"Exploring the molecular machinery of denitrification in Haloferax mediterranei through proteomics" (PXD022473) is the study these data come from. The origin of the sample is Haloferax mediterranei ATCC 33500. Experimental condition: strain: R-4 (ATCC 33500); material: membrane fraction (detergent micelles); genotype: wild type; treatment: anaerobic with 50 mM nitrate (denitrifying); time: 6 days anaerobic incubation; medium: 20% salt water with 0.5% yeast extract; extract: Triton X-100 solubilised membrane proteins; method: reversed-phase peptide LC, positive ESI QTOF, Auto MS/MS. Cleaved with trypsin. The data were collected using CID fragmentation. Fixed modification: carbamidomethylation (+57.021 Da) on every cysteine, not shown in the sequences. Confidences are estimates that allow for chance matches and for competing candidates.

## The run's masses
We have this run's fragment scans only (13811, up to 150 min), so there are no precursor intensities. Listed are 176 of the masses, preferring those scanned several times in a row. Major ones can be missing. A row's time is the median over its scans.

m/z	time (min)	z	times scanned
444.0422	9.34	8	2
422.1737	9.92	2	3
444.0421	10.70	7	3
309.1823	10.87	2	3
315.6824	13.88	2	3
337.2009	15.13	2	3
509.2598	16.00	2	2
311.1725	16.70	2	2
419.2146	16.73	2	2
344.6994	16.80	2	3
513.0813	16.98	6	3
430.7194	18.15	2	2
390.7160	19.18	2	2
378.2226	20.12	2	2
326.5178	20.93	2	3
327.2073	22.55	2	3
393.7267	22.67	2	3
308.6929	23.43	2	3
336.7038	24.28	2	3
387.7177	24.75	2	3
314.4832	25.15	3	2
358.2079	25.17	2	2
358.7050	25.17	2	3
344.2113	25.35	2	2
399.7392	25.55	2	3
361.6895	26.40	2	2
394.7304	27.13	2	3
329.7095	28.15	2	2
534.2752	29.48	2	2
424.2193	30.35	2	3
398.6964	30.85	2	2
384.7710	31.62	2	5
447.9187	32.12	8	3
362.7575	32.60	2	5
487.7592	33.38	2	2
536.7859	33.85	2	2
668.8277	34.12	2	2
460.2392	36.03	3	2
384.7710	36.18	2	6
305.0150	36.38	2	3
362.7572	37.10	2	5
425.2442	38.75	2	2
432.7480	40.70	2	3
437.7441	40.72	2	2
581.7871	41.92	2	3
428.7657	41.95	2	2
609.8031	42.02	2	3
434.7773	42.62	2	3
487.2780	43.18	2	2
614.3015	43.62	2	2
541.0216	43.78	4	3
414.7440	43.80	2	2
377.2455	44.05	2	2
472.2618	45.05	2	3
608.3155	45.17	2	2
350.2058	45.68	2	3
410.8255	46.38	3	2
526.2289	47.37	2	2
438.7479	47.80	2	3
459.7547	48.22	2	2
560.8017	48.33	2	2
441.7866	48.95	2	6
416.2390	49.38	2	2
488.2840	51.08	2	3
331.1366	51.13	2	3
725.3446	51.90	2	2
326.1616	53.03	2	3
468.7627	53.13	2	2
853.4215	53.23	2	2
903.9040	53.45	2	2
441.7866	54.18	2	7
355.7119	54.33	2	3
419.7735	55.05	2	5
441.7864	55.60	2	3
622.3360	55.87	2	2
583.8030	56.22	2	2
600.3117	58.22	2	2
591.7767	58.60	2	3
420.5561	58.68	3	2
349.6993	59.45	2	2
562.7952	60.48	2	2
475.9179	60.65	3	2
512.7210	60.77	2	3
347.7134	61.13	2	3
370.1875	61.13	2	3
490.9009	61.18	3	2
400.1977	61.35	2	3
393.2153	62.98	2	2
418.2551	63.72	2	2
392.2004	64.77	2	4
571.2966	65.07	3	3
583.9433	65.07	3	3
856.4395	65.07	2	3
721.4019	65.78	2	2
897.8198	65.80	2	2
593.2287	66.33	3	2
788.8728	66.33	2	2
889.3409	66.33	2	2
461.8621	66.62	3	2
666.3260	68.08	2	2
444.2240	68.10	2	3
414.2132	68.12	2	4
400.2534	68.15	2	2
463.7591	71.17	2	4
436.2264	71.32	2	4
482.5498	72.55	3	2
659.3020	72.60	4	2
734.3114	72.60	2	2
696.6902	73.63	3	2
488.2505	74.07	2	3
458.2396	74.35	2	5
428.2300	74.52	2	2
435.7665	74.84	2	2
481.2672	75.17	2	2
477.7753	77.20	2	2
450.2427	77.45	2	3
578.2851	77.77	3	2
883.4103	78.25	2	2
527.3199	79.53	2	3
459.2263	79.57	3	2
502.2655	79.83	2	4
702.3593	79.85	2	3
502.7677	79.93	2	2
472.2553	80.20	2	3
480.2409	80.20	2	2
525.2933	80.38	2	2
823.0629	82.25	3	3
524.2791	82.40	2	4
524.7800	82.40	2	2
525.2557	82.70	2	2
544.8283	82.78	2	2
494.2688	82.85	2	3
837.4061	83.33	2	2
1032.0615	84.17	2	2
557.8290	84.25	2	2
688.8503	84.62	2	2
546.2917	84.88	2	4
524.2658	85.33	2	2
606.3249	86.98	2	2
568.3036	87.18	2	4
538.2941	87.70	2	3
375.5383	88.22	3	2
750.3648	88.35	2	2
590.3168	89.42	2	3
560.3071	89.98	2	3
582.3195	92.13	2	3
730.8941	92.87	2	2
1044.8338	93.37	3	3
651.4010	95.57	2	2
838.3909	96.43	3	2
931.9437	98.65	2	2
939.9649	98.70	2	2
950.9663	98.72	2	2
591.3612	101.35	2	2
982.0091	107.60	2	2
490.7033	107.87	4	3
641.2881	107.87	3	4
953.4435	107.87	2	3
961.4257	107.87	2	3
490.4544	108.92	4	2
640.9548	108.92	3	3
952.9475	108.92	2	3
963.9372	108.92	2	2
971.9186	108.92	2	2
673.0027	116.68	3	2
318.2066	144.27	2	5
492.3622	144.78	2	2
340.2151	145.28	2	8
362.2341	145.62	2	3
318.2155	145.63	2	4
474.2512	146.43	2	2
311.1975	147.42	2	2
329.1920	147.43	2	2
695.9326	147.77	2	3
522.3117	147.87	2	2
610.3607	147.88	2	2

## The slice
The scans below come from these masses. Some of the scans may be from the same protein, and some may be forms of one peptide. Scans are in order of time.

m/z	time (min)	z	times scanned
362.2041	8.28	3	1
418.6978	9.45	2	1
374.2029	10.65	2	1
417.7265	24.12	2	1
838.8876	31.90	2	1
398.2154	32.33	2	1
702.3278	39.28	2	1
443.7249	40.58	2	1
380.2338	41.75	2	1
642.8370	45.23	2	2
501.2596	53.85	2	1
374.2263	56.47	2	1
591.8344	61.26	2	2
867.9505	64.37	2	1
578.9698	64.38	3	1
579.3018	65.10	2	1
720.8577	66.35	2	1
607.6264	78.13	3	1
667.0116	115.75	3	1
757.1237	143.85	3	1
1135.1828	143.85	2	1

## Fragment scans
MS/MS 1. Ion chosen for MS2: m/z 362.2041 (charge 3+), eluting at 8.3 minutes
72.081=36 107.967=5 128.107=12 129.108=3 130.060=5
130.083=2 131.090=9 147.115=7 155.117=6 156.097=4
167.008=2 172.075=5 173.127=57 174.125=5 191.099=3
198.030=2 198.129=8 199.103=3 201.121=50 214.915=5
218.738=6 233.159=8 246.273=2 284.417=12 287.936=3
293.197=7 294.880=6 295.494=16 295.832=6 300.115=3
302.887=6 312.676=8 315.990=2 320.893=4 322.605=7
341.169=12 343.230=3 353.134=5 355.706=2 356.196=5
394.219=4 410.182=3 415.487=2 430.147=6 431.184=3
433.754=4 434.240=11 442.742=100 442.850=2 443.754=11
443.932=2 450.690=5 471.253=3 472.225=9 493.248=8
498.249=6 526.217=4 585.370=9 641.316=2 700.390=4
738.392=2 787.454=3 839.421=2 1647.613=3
Peptide matches:
  VTPSDNKPVK (high)
Peak annotations: 442.742 [y8++], 173.127 [a2], 201.121 [b2], 72.081 [Imm-V], 434.240 [y8-NH3++], 585.370 [y5], 147.115 [y1], 356.196 [parent-H2O+++], 394.219 [y7++], 700.390 [y6], 343.230 [y3], 300.115 [int. PSD], 130.083 [y1-NH3], 839.421 [b8]

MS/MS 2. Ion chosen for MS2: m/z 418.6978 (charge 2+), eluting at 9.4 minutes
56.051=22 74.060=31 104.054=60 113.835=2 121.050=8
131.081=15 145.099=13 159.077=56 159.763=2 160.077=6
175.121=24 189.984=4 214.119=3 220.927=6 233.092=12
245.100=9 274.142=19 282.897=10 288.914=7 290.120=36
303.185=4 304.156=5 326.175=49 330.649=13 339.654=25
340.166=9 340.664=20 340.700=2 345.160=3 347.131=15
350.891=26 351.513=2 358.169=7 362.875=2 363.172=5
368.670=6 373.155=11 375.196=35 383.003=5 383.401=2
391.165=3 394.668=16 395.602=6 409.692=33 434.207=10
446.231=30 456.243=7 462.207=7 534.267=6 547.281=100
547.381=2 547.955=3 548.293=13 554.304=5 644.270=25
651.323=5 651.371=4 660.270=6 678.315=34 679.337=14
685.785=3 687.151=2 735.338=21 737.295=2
Peptide matches:
  TGMTAAER (high)
Peak annotations: 547.281 [y5], 104.054 [Imm-M], 159.077 [b2], 290.120 [b3], 375.196 [y3], 678.315 [y6], 409.692 [parent-H2O++], 74.060 [a1], 446.231 [y4], 644.270 [b7-H2O], 175.121 [y1], 735.338 [y7], 274.142 [y5++], 131.081 [a2], 233.092 [int. MT], 373.155 [b4-H2O], 434.207 [a5], 462.207 [b5], 358.169 [y3-NH3], 304.156 [y2], 391.165 [b4]

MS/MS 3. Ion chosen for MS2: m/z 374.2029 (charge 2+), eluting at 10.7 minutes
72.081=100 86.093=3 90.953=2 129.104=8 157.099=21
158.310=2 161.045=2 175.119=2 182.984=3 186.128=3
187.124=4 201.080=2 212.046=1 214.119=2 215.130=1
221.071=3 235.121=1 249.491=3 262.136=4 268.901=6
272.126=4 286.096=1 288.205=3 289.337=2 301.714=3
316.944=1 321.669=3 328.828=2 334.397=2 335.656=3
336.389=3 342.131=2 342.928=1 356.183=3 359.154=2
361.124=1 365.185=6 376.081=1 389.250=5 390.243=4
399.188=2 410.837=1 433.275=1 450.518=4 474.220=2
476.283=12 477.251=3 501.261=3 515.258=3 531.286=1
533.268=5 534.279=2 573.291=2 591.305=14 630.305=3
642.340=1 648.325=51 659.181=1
Peptide matches:
  VGDSTIR (high)
Peak annotations: 72.081 [Imm-V], 648.325 [y6], 157.099 [b2], 591.305 [y5], 476.283 [y4], 129.104 [a2], 389.250 [y3], 272.126 [b3], 288.205 [y2], 175.119 [y1], 359.154 [b4], 573.291 [b6]

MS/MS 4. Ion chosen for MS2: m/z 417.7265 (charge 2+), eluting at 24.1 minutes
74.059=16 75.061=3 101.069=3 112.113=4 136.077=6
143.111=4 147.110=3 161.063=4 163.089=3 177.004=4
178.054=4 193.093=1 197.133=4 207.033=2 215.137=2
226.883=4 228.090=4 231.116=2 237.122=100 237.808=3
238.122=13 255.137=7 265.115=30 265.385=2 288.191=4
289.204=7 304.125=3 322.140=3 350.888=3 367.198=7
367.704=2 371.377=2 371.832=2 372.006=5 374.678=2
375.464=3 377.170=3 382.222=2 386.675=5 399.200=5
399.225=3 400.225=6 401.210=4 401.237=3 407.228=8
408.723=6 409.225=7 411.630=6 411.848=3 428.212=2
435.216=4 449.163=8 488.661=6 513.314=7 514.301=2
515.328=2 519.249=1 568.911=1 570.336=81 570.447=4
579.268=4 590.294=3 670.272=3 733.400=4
Peptide matches:
  TYGIQPR (fairly high)
Peak annotations: 237.122 [a2], 570.336 [y5], 265.115 [b2], 74.059 [a1], 407.228 [a4], 367.198 [y6++], 513.314 [y4], 408.723 [parent-H2O++], 400.225 [y3], 136.077 [Imm-Y], 435.216 [b4], 733.400 [y6], 101.069 [Imm-Q], 75.061 [a1 isotope], 322.140 [b3], 304.125 [b3-H2O]

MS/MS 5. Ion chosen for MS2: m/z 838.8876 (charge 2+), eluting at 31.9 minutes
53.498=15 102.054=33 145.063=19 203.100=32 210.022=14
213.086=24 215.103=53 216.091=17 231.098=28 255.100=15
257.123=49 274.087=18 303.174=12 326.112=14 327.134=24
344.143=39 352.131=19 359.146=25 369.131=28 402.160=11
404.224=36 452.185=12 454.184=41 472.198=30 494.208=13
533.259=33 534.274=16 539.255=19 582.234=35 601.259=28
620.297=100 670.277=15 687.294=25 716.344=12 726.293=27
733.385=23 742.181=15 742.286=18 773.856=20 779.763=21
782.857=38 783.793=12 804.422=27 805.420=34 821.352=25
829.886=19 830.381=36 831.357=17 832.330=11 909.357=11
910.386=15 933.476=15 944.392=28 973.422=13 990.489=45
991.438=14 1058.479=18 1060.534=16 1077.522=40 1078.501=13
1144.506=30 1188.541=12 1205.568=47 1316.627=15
Peptide matches:
  (+42.01)-ATEQQSGEALSETQR (high)
Peak annotations: 620.297 [y5], 215.103 [b2], 257.123 [int. QQ], 1205.568 [y11], 990.489 [y9], 1077.522 [y10], 344.143 [b3], 830.381 [parent-NH3++], 404.224 [y3], 533.259 [y4], 102.054 [Imm-E], 203.100 [int. TE-CO], 472.198 [b4], 1144.506 [b11], 231.098 [int. TE], 944.392 [b9], 804.422 [y7], 726.293 [b7-H2O], 687.294 [b6], 213.086 [int. TE-H2O], 733.385 [y6], 773.856 [y14-NH3++], 829.886 [parent-H2O++], 539.255 [y10++], 933.476 [y8], 670.277 [b6-NH3], 1316.627 [y12-NH3], 716.344 [y6-NH3], 1188.541 [y11-NH3], 303.174 [y2], 402.160 [int. QSGE]

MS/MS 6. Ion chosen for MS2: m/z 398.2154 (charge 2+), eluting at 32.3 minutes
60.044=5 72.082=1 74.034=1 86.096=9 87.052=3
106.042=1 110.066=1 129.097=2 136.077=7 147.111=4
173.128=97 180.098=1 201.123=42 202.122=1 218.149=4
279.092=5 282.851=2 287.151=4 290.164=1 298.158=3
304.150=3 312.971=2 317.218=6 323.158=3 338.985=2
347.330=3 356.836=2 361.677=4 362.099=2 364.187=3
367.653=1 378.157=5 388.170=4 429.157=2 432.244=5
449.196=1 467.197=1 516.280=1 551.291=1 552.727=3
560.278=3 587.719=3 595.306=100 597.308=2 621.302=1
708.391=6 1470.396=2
Peptide matches:
  SLYDVAK (high)
Peak annotations: 595.306 [y5], 173.128 [a2], 201.123 [b2], 86.096 [Imm-L/I], 136.077 [Imm-Y], 317.218 [y3], 708.391 [y6], 60.044 [a1], 432.244 [y4], 218.149 [y2], 147.111 [y1], 298.158 [y5++], 364.187 [b3], 72.082 [Imm-V]

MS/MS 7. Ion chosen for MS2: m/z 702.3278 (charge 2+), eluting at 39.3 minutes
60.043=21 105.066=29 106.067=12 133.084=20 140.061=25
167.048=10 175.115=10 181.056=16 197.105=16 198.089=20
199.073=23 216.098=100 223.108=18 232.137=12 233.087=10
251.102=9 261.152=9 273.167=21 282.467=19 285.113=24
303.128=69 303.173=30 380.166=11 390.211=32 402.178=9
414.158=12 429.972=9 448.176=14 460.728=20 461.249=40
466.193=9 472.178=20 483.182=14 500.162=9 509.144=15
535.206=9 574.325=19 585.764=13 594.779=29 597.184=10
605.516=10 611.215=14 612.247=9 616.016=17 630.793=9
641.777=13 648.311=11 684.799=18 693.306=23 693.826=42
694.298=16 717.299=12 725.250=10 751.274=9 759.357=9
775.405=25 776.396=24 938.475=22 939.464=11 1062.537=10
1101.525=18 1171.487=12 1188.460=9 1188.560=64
Peptide matches:
  SQSYYNSIASAGR (high)
Peak annotations: 216.098 [b2], 303.128 [b3], 1188.560 [y11], 693.826 [parent-NH3++], 461.249 [y5], 390.211 [y4], 303.173 [y3], 594.779 [y11++], 775.405 [y8], 199.073 [b2-NH3], 938.475 [y9], 60.043 [a1], 460.728 [y9-H2O++], 198.089 [b2-H2O], 574.325 [y6], 223.108 [int. SY-CO], 1101.525 [y10], 448.176 [b4-H2O], 232.137 [y2], 251.102 [int. SY], 466.193 [b4]

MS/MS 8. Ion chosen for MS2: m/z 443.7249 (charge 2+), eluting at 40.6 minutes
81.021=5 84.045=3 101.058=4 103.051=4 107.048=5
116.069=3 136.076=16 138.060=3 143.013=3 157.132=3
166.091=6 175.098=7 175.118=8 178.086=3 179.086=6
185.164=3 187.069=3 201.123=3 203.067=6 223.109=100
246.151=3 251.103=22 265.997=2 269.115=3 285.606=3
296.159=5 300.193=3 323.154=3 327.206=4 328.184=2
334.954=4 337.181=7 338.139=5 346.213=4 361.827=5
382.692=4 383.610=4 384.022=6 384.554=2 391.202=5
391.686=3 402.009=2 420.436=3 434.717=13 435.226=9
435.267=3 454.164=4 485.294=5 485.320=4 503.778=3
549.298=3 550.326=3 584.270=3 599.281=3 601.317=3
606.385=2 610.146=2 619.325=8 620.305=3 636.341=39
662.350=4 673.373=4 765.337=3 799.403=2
Peptide matches:
  SYSNFIR (fairly high)
Peak annotations: 223.109 [a2], 636.341 [y5], 251.103 [b2], 136.076 [Imm-Y], 434.717 [parent-H2O++], 175.118 [y1], 619.325 [y5-NH3], 391.202 [y6-H2O++], 338.139 [b3], 435.267 [y3], 391.686 [y6-NH3++], 799.403 [y6]

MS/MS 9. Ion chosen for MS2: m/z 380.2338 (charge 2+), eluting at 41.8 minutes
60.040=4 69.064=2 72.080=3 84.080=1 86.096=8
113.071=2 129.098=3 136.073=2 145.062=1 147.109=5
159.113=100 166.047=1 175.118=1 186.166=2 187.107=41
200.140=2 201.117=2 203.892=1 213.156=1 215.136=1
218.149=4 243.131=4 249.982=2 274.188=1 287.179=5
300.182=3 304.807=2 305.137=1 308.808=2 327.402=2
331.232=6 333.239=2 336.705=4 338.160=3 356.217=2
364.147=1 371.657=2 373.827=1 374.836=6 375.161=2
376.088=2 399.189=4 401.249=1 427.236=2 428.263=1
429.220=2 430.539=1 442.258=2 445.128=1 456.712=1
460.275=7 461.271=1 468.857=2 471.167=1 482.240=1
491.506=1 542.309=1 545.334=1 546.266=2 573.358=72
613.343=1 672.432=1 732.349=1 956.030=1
Peptide matches:
  SVLELAK (high)
Peak annotations: 159.113 [a2], 573.358 [y5], 187.107 [b2], 86.096 [Imm-L/I], 460.275 [y4], 331.232 [y3], 287.179 [y5++], 218.149 [y2], 243.131 [int. LE], 72.080 [Imm-V], 356.217 [int. LEL], 442.258 [y4-H2O], 200.140 [y2-H2O], 672.432 [y6], 215.136 [int. LE-CO], 542.309 [b5], 84.080 [Imm-K-NH3]

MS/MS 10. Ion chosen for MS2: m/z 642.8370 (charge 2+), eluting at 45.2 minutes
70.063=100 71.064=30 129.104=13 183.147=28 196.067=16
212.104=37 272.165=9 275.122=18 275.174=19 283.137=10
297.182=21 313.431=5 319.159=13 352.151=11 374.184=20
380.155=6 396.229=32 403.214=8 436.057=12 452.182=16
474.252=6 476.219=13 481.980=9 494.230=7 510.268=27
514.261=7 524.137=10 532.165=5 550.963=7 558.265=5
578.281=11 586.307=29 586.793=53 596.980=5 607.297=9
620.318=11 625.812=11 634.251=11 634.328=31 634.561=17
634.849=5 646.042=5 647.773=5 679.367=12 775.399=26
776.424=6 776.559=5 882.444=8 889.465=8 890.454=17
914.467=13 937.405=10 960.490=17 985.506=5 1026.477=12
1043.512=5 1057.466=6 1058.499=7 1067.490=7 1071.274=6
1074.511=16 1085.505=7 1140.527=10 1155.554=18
Peptide matches:
  IPNANPFQQGAK (high)
Peak annotations: 70.063 [Imm-P], 396.229 [b4], 634.328 [parent-NH3++], 586.307 [y11++], 183.147 [a2], 510.268 [b5], 775.399 [y7], 275.174 [y3], 960.490 [y9], 1074.511 [y10], 882.444 [b8], 889.465 [y8], 514.261 [y5-NH3], 558.265 [int. PFQQG]

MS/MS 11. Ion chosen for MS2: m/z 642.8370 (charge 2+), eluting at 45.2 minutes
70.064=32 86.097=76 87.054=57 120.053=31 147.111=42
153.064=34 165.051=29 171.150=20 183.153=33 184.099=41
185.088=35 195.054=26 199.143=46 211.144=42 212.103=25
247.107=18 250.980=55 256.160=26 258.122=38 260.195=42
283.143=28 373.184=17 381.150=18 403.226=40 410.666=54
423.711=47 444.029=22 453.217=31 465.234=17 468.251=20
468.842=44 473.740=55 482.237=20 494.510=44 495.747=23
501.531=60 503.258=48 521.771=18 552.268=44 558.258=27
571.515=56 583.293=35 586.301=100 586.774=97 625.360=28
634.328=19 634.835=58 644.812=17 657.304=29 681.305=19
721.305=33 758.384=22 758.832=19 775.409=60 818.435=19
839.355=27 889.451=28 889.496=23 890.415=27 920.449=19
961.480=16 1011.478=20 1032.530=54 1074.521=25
Same precursor as scan 10 and at about the same time. Shared peaks include scan 10's y7, y8, y10 and y11++.
Peptide matches:
  IPNANPFQQGAK (high)
Peak annotations: 586.301 [y11++], 86.097 [Imm-L/I], 775.409 [y7], 87.054 [Imm-N], 147.111 [y1], 211.144 [b2], 403.226 [y4], 183.153 [a2], 70.064 [Imm-P], 889.451 [y8], 1074.521 [y10], 758.384 [y7-NH3], 634.328 [parent-NH3++], 373.184 [int. PFQ]

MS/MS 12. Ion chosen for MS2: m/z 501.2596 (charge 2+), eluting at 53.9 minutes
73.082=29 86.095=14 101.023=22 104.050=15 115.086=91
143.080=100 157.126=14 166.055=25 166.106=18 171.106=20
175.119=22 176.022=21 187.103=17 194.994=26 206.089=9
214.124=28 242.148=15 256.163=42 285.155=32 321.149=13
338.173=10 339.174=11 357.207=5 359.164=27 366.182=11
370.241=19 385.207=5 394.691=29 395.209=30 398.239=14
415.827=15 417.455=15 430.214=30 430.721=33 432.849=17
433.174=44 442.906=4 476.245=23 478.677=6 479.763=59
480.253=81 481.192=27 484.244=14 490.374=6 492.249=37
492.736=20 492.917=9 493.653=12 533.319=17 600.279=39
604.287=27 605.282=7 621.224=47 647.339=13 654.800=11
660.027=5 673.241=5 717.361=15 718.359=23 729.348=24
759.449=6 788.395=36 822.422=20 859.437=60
Peptide matches:
  (+43.01)-VAALEHYR (fairly high)
Peak annotations: 143.080 [b1], 115.086 [a1], 859.437 [y7], 256.163 [int. AAL], 492.249 [parent-H2O++], 788.395 [y6], 285.155 [b3], 604.287 [y4], 175.119 [y1], 370.241 [a4], 717.361 [y5], 86.095 [Imm-L/I], 398.239 [b4], 321.149 [y2-NH3], 385.207 [int. AALE]

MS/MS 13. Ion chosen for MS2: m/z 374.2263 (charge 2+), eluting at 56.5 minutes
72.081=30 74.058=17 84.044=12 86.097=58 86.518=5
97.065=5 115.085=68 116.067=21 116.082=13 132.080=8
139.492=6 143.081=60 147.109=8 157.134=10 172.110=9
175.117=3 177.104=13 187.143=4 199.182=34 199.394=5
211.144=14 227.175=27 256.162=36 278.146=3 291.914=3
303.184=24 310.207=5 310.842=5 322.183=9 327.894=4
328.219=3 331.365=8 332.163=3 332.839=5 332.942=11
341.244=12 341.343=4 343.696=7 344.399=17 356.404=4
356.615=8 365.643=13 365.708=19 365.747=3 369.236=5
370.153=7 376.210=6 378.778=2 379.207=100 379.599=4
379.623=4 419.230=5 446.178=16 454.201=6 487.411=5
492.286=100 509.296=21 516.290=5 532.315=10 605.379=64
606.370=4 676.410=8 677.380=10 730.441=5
Peptide matches:
  AALLGFR (high)
Peak annotations: 379.207 [y3], 492.286 [y4], 115.085 [a2], 605.379 [y5], 143.081 [b2], 86.097 [Imm-L/I], 256.162 [b3], 227.175 [int. LL], 303.184 [y5++], 365.708 [parent-NH3++], 322.183 [y2], 676.410 [y6], 175.117 [y1]

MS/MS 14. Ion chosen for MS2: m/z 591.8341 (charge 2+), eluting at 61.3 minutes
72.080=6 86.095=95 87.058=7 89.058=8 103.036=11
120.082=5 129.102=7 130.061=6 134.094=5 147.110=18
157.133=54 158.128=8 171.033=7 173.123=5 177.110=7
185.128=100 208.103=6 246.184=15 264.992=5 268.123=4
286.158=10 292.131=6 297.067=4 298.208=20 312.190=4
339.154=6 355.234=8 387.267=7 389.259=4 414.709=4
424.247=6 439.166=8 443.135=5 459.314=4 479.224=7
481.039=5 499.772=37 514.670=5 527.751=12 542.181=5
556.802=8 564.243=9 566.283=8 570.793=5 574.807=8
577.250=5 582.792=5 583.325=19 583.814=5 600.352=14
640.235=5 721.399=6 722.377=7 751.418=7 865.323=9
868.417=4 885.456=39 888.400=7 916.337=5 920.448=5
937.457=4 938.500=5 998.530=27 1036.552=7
Peptide matches:
  ALLGNNPAWVK (high)
Peak annotations: 185.128 [b2], 86.095 [Imm-L/I], 157.133 [a2], 885.456 [y8], 499.772 [y9++], 998.530 [y9], 298.208 [b3], 583.325 [b6], 147.110 [y1], 246.184 [y2], 600.352 [y5], 355.234 [b4], 566.283 [b6-NH3], 129.102 [y1-H2O], 751.418 [b8], 1036.552 [b10], 72.080 [Imm-V], 920.448 [b9-NH3], 868.417 [y8-NH3]

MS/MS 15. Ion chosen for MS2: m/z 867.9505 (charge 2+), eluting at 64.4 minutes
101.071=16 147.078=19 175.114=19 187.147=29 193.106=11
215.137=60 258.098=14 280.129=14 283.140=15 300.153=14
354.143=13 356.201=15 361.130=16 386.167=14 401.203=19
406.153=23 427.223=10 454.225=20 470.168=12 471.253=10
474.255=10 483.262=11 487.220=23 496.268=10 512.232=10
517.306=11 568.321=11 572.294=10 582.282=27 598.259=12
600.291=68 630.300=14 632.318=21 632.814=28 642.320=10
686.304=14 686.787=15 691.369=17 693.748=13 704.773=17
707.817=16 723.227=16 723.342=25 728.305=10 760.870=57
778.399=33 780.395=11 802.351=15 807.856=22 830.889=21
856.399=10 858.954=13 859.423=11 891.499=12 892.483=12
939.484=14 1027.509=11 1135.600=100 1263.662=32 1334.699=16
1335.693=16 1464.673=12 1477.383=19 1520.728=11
Peptide matches:
  TIGEAQPFLSSSTLQR (high)
Peak annotations: 1135.600 [y10], 600.291 [b6], 215.137 [b2], 778.399 [y7], 1263.662 [y11], 582.282 [b6-H2O], 454.225 [b5-H2O], 401.203 [b4], 175.114 [y1], 691.369 [y6], 1335.693 [y12 isotope], 1334.699 [y12], 101.071 [Imm-Q], 300.153 [int. IGE], 939.484 [b9-H2O], 386.167 [int. GEAQ], 858.954 [parent-H2O++], 517.306 [y4], 1027.509 [b10-NH3]

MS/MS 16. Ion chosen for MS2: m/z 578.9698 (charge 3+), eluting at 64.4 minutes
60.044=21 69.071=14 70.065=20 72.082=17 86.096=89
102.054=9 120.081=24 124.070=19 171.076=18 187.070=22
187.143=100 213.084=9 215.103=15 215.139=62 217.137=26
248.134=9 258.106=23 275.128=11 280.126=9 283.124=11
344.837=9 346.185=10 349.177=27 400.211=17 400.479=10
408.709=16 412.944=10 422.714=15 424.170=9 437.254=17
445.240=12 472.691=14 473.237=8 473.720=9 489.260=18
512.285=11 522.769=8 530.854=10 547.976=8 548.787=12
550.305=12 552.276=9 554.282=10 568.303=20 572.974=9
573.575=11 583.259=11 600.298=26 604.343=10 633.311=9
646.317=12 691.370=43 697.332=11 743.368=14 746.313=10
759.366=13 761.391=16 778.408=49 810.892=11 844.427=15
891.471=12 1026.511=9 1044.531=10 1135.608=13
The same neutral mass as scan 15, at another charge and at about the same time. Shared peaks include scan 15's b2, b6, y6, y7 and y10.
Peptide matches:
  TIGEAQPFLSSSTLQR (fairly high)
Peak annotations: 187.143 [a2], 86.096 [Imm-L/I], 215.139 [b2], 778.408 [y7], 691.370 [y6], 600.298 [b6], 120.081 [Imm-F], 258.106 [int. GEA], 187.070 [int. GE], 60.044 [Imm-S], 70.065 [Imm-P], 568.303 [y10++], 761.391 [y7-NH3], 844.427 [b8], 1135.608 [y10], 445.240 [int. PFLS], 604.343 [y5], 346.185 [y6++], 1044.531 [b10], 102.054 [Imm-E], 572.974 [parent-H2O+++], 1026.511 [b10-H2O]

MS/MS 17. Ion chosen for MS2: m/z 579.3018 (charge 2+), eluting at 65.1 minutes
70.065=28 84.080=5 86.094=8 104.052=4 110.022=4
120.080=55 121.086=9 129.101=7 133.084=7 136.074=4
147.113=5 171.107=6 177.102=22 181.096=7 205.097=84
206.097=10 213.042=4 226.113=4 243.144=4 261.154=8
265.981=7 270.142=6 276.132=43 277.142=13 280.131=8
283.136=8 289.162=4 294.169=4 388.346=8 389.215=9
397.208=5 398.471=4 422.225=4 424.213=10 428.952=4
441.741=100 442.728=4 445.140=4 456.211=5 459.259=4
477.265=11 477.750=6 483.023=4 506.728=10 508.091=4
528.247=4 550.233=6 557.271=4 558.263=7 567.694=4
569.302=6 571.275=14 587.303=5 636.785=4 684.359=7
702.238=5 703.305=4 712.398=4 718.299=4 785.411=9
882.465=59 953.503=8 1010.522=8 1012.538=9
Peptide matches:
  FGAPTIFYNK (high)
Peak annotations: 441.741 [y7++], 205.097 [b2], 882.465 [y7], 120.080 [Imm-F], 276.132 [b3], 70.065 [Imm-P], 177.102 [a2], 571.275 [y4], 477.265 [y8++], 424.213 [y3], 785.411 [y6], 86.094 [Imm-L/I], 1010.522 [y9], 261.154 [y2], 953.503 [y8], 684.359 [y5], 129.101 [y1-H2O], 270.142 [int. APT], 569.302 [b6-H2O], 84.080 [Imm-K-NH3], 587.303 [b6], 147.113 [y1], 459.259 [int. PTIF], 136.074 [Imm-Y], 243.144 [y2-H2O]

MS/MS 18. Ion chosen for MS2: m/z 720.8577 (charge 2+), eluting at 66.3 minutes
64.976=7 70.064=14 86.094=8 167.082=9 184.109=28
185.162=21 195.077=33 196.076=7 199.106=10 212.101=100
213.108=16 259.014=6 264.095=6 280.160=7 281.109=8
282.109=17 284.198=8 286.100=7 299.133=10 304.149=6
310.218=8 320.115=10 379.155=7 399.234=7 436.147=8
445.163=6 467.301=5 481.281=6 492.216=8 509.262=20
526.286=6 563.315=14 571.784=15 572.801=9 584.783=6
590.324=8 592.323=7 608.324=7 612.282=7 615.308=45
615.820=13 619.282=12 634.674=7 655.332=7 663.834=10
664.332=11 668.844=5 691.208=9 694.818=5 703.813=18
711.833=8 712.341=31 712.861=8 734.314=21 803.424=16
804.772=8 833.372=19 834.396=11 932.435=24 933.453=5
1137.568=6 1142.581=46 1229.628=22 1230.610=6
Peptide matches:
  NPSPIVVDWEER (high)
Peak annotations: 212.101 [b2], 1142.581 [y9], 615.308 [y10++], 195.077 [b2-NH3], 712.341 [parent-NH3++], 184.109 [a2], 932.435 [y7], 1229.628 [y10], 734.314 [y5], 509.262 [b5], 833.372 [y6], 282.109 [b3-NH3], 571.784 [y9++], 70.064 [Imm-P], 619.282 [y4], 664.332 [y11++ isotope], 663.834 [y11++], 299.133 [b3], 86.094 [Imm-L/I], 590.324 [b6-H2O], 655.332 [y11-NH3++], 379.155 [b4-NH3], 608.324 [b6], 1137.568 [b10]

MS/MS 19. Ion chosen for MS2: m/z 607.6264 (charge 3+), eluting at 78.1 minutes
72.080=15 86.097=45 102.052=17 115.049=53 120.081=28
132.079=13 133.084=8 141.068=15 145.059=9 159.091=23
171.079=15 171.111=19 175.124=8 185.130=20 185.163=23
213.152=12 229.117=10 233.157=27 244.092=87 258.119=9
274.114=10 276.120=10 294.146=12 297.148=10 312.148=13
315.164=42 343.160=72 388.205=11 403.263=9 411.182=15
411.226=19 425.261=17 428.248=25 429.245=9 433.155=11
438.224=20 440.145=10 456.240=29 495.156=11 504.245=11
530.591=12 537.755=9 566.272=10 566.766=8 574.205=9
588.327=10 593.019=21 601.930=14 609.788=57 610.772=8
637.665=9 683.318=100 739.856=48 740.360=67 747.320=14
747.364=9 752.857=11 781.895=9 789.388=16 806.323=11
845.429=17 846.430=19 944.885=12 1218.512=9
Peptide matches:
  GGEVLFSGNDAWYHLR (high)
Peak annotations: 683.318 [y11++], 244.092 [b3], 343.160 [b4], 740.360 [y12++ isotope], 609.788 [y10++], 115.049 [b2], 739.856 [y12++], 86.097 [Imm-L/I], 315.164 [a4], 456.240 [b5], 120.081 [Imm-F], 428.248 [a5], 159.091 [Imm-W], 425.261 [y3], 845.429 [y6], 789.388 [y13++], 72.080 [Imm-V], 229.117 [int. EV], 588.327 [y4], 566.272 [y9++], 145.059 [int. SG], 537.755 [y8++], 747.364 [b8]

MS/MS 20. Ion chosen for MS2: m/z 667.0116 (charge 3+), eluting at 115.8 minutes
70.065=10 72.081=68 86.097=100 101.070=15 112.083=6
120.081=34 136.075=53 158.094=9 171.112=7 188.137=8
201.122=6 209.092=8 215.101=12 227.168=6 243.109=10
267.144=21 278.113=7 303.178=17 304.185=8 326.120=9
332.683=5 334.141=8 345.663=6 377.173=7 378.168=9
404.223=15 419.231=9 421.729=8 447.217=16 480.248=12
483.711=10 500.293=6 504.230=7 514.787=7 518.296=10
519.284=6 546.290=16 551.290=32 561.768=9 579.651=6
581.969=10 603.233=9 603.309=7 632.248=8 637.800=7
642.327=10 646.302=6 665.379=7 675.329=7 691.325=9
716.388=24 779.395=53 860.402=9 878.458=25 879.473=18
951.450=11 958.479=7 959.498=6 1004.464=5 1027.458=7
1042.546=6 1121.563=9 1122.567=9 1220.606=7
Peptide matches:
  LGEFVGLQNYVDLFTGAR (high)
Peak annotations: 86.097 [Imm-L/I], 72.081 [Imm-V], 136.075 [Imm-Y], 779.395 [y7], 120.081 [Imm-F], 551.290 [y5], 878.458 [y8], 716.388 [b7], 267.144 [y5-H2O++], 303.178 [y3], 447.217 [b4], 546.290 [b5], 404.223 [y4], 101.070 [Imm-Q], 215.101 [int. VD], 642.327 [y11++], 243.109 [int. QN], 518.296 [a5], 158.094 [y1-NH3], 1122.567 [b10 isotope], 1121.563 [b10], 958.479 [b9], 603.309 [b6], 278.113 [int. NY], 1220.606 [b11], 171.112 [b2]

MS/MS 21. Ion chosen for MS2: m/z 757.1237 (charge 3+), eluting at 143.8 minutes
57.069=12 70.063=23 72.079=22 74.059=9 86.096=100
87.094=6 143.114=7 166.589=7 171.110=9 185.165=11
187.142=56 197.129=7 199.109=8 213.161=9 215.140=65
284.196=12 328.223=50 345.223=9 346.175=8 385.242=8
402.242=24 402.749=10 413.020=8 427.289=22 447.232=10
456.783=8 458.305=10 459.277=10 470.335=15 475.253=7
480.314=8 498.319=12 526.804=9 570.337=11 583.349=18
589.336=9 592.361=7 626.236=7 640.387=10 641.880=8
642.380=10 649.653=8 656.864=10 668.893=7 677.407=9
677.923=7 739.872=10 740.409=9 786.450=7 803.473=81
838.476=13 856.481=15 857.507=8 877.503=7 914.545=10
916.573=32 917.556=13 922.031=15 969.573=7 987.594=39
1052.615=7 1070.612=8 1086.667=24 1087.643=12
Peptide matches:
  TLLVAPAVFGTLVAIPTFLIGR (high)
Peak annotations: 86.096 [Imm-L/I], 803.473 [y7], 215.140 [b2], 187.142 [a2], 328.223 [b3], 987.594 [y9], 916.573 [y8], 1086.667 [y10], 402.242 [y7++], 70.063 [Imm-P], 427.289 [b4], 72.079 [Imm-V], 470.335 [a5], 922.031 [y18++], 498.319 [b5], 284.196 [int. LVA], 185.165 [int. LV-CO], 458.305 [y4], 642.380 [y12-NH3++], 213.161 [int. LV], 345.223 [y3], 171.110 [int. VA], 74.059 [a1], 480.314 [b5-H2O], 385.242 [int. TLVA], 1070.612 [b11], 346.175 [int. PTF], 1052.615 [b11-H2O], 969.573 [b10], 197.129 [b2-H2O], 786.450 [y7-NH3]

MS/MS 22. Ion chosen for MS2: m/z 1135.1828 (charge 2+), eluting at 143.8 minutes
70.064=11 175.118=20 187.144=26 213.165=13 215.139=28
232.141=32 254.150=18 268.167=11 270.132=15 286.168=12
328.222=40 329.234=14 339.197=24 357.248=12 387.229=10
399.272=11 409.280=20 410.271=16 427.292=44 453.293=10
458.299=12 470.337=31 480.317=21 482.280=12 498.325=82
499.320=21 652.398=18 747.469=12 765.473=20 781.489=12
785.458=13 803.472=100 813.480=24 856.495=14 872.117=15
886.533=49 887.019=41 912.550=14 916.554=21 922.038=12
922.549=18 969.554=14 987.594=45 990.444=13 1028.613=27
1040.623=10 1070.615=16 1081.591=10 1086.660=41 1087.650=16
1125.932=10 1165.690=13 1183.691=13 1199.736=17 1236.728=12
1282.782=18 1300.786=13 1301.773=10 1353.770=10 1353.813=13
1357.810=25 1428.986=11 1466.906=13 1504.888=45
The same neutral mass as scan 21, in a different charge state and at about the same time. Recurring here: scan 21's b10, b11, y4, y7, y8, y9, y10 and y18++.
Peptide matches:
  TLLVAPAVFGTLVAIPTFLIGR (high)
Peak annotations: 803.472 [y7], 498.325 [b5], 886.533 [y17++], 1504.888 [y14], 987.594 [y9], 427.292 [b4], 1086.660 [y10], 328.222 [b3], 232.141 [y2], 215.139 [b2], 187.144 [a2], 1357.810 [y13], 480.317 [b5-H2O], 916.554 [y8], 175.118 [y1], 409.280 [b4-H2O], 765.473 [b8], 1282.782 [b13], 1199.736 [y11], 1070.615 [b11], 912.550 [b9], 969.554 [b10], 1300.786 [y12], 1353.813 [b14], 1183.691 [b12], 1165.690 [b12-H2O], 785.458 [y7-H2O], 1466.906 [b15], 922.038 [y18++], 747.469 [b8-H2O], 458.299 [y4], 70.064 [Imm-P]

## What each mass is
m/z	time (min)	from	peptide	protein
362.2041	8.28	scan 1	VTPSDNKPVK	stt3
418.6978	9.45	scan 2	TGMTAAER	stt3
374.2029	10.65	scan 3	VGDSTIR	30S ribosomal protein S1 (I3R4L7)
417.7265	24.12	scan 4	TYGIQPR	stt3
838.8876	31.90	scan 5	(+42.01)-ATEQQSGEALSETQR	malFG-5
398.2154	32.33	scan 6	SLYDVAK	malFG-5
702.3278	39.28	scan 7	SQSYYNSIASAGR	stt3
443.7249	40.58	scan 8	SYSNFIR	stt3
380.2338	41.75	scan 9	SVLELAK	stt3
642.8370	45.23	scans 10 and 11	IPNANPFQQGAK	stt3
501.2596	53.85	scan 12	(+43.01)-VAALEHYR	stt3
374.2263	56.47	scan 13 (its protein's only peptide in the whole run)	AALLGFR	mvaB (rests on one peptide)
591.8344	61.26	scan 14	ALLGNNPAWVK	stt3
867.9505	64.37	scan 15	TIGEAQPFLSSSTLQR	stt3
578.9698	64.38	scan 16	TIGEAQPFLSSSTLQR	stt3
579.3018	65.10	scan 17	FGAPTIFYNK	stt3
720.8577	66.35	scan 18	NPSPIVVDWEER	stt3
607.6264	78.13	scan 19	GGEVLFSGNDAWYHLR	stt3
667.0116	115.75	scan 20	LGEFVGLQNYVDLFTGAR	malFG-5
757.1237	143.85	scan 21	TLLVAPAVFGTLVAIPTFLIGR	stt3
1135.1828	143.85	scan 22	TLLVAPAVFGTLVAIPTFLIGR	stt3

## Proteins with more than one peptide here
- Scans 1, 2, 4, 7, 8, 9, 10, 11, 12, 14, 15, 16, 17, 18, 19, 21 and 22: 14 peptides of dolichyl-phosphooligosaccharide-protein glycotransferase (stt3, I3R4Y8). These scans cover residues 15-21, 43-65, 123-144, 377-400, 656-667, 711-720, 772-783, 794-803, 834-841 and 853-883 of its 1047 residues.
- Scans 5, 6 and 20: 3 peptides of ABC transporter permease protein (malFG-5, I3R825). These scans cover residues 2-16, 74-91 and 240-246 of its 341 residues.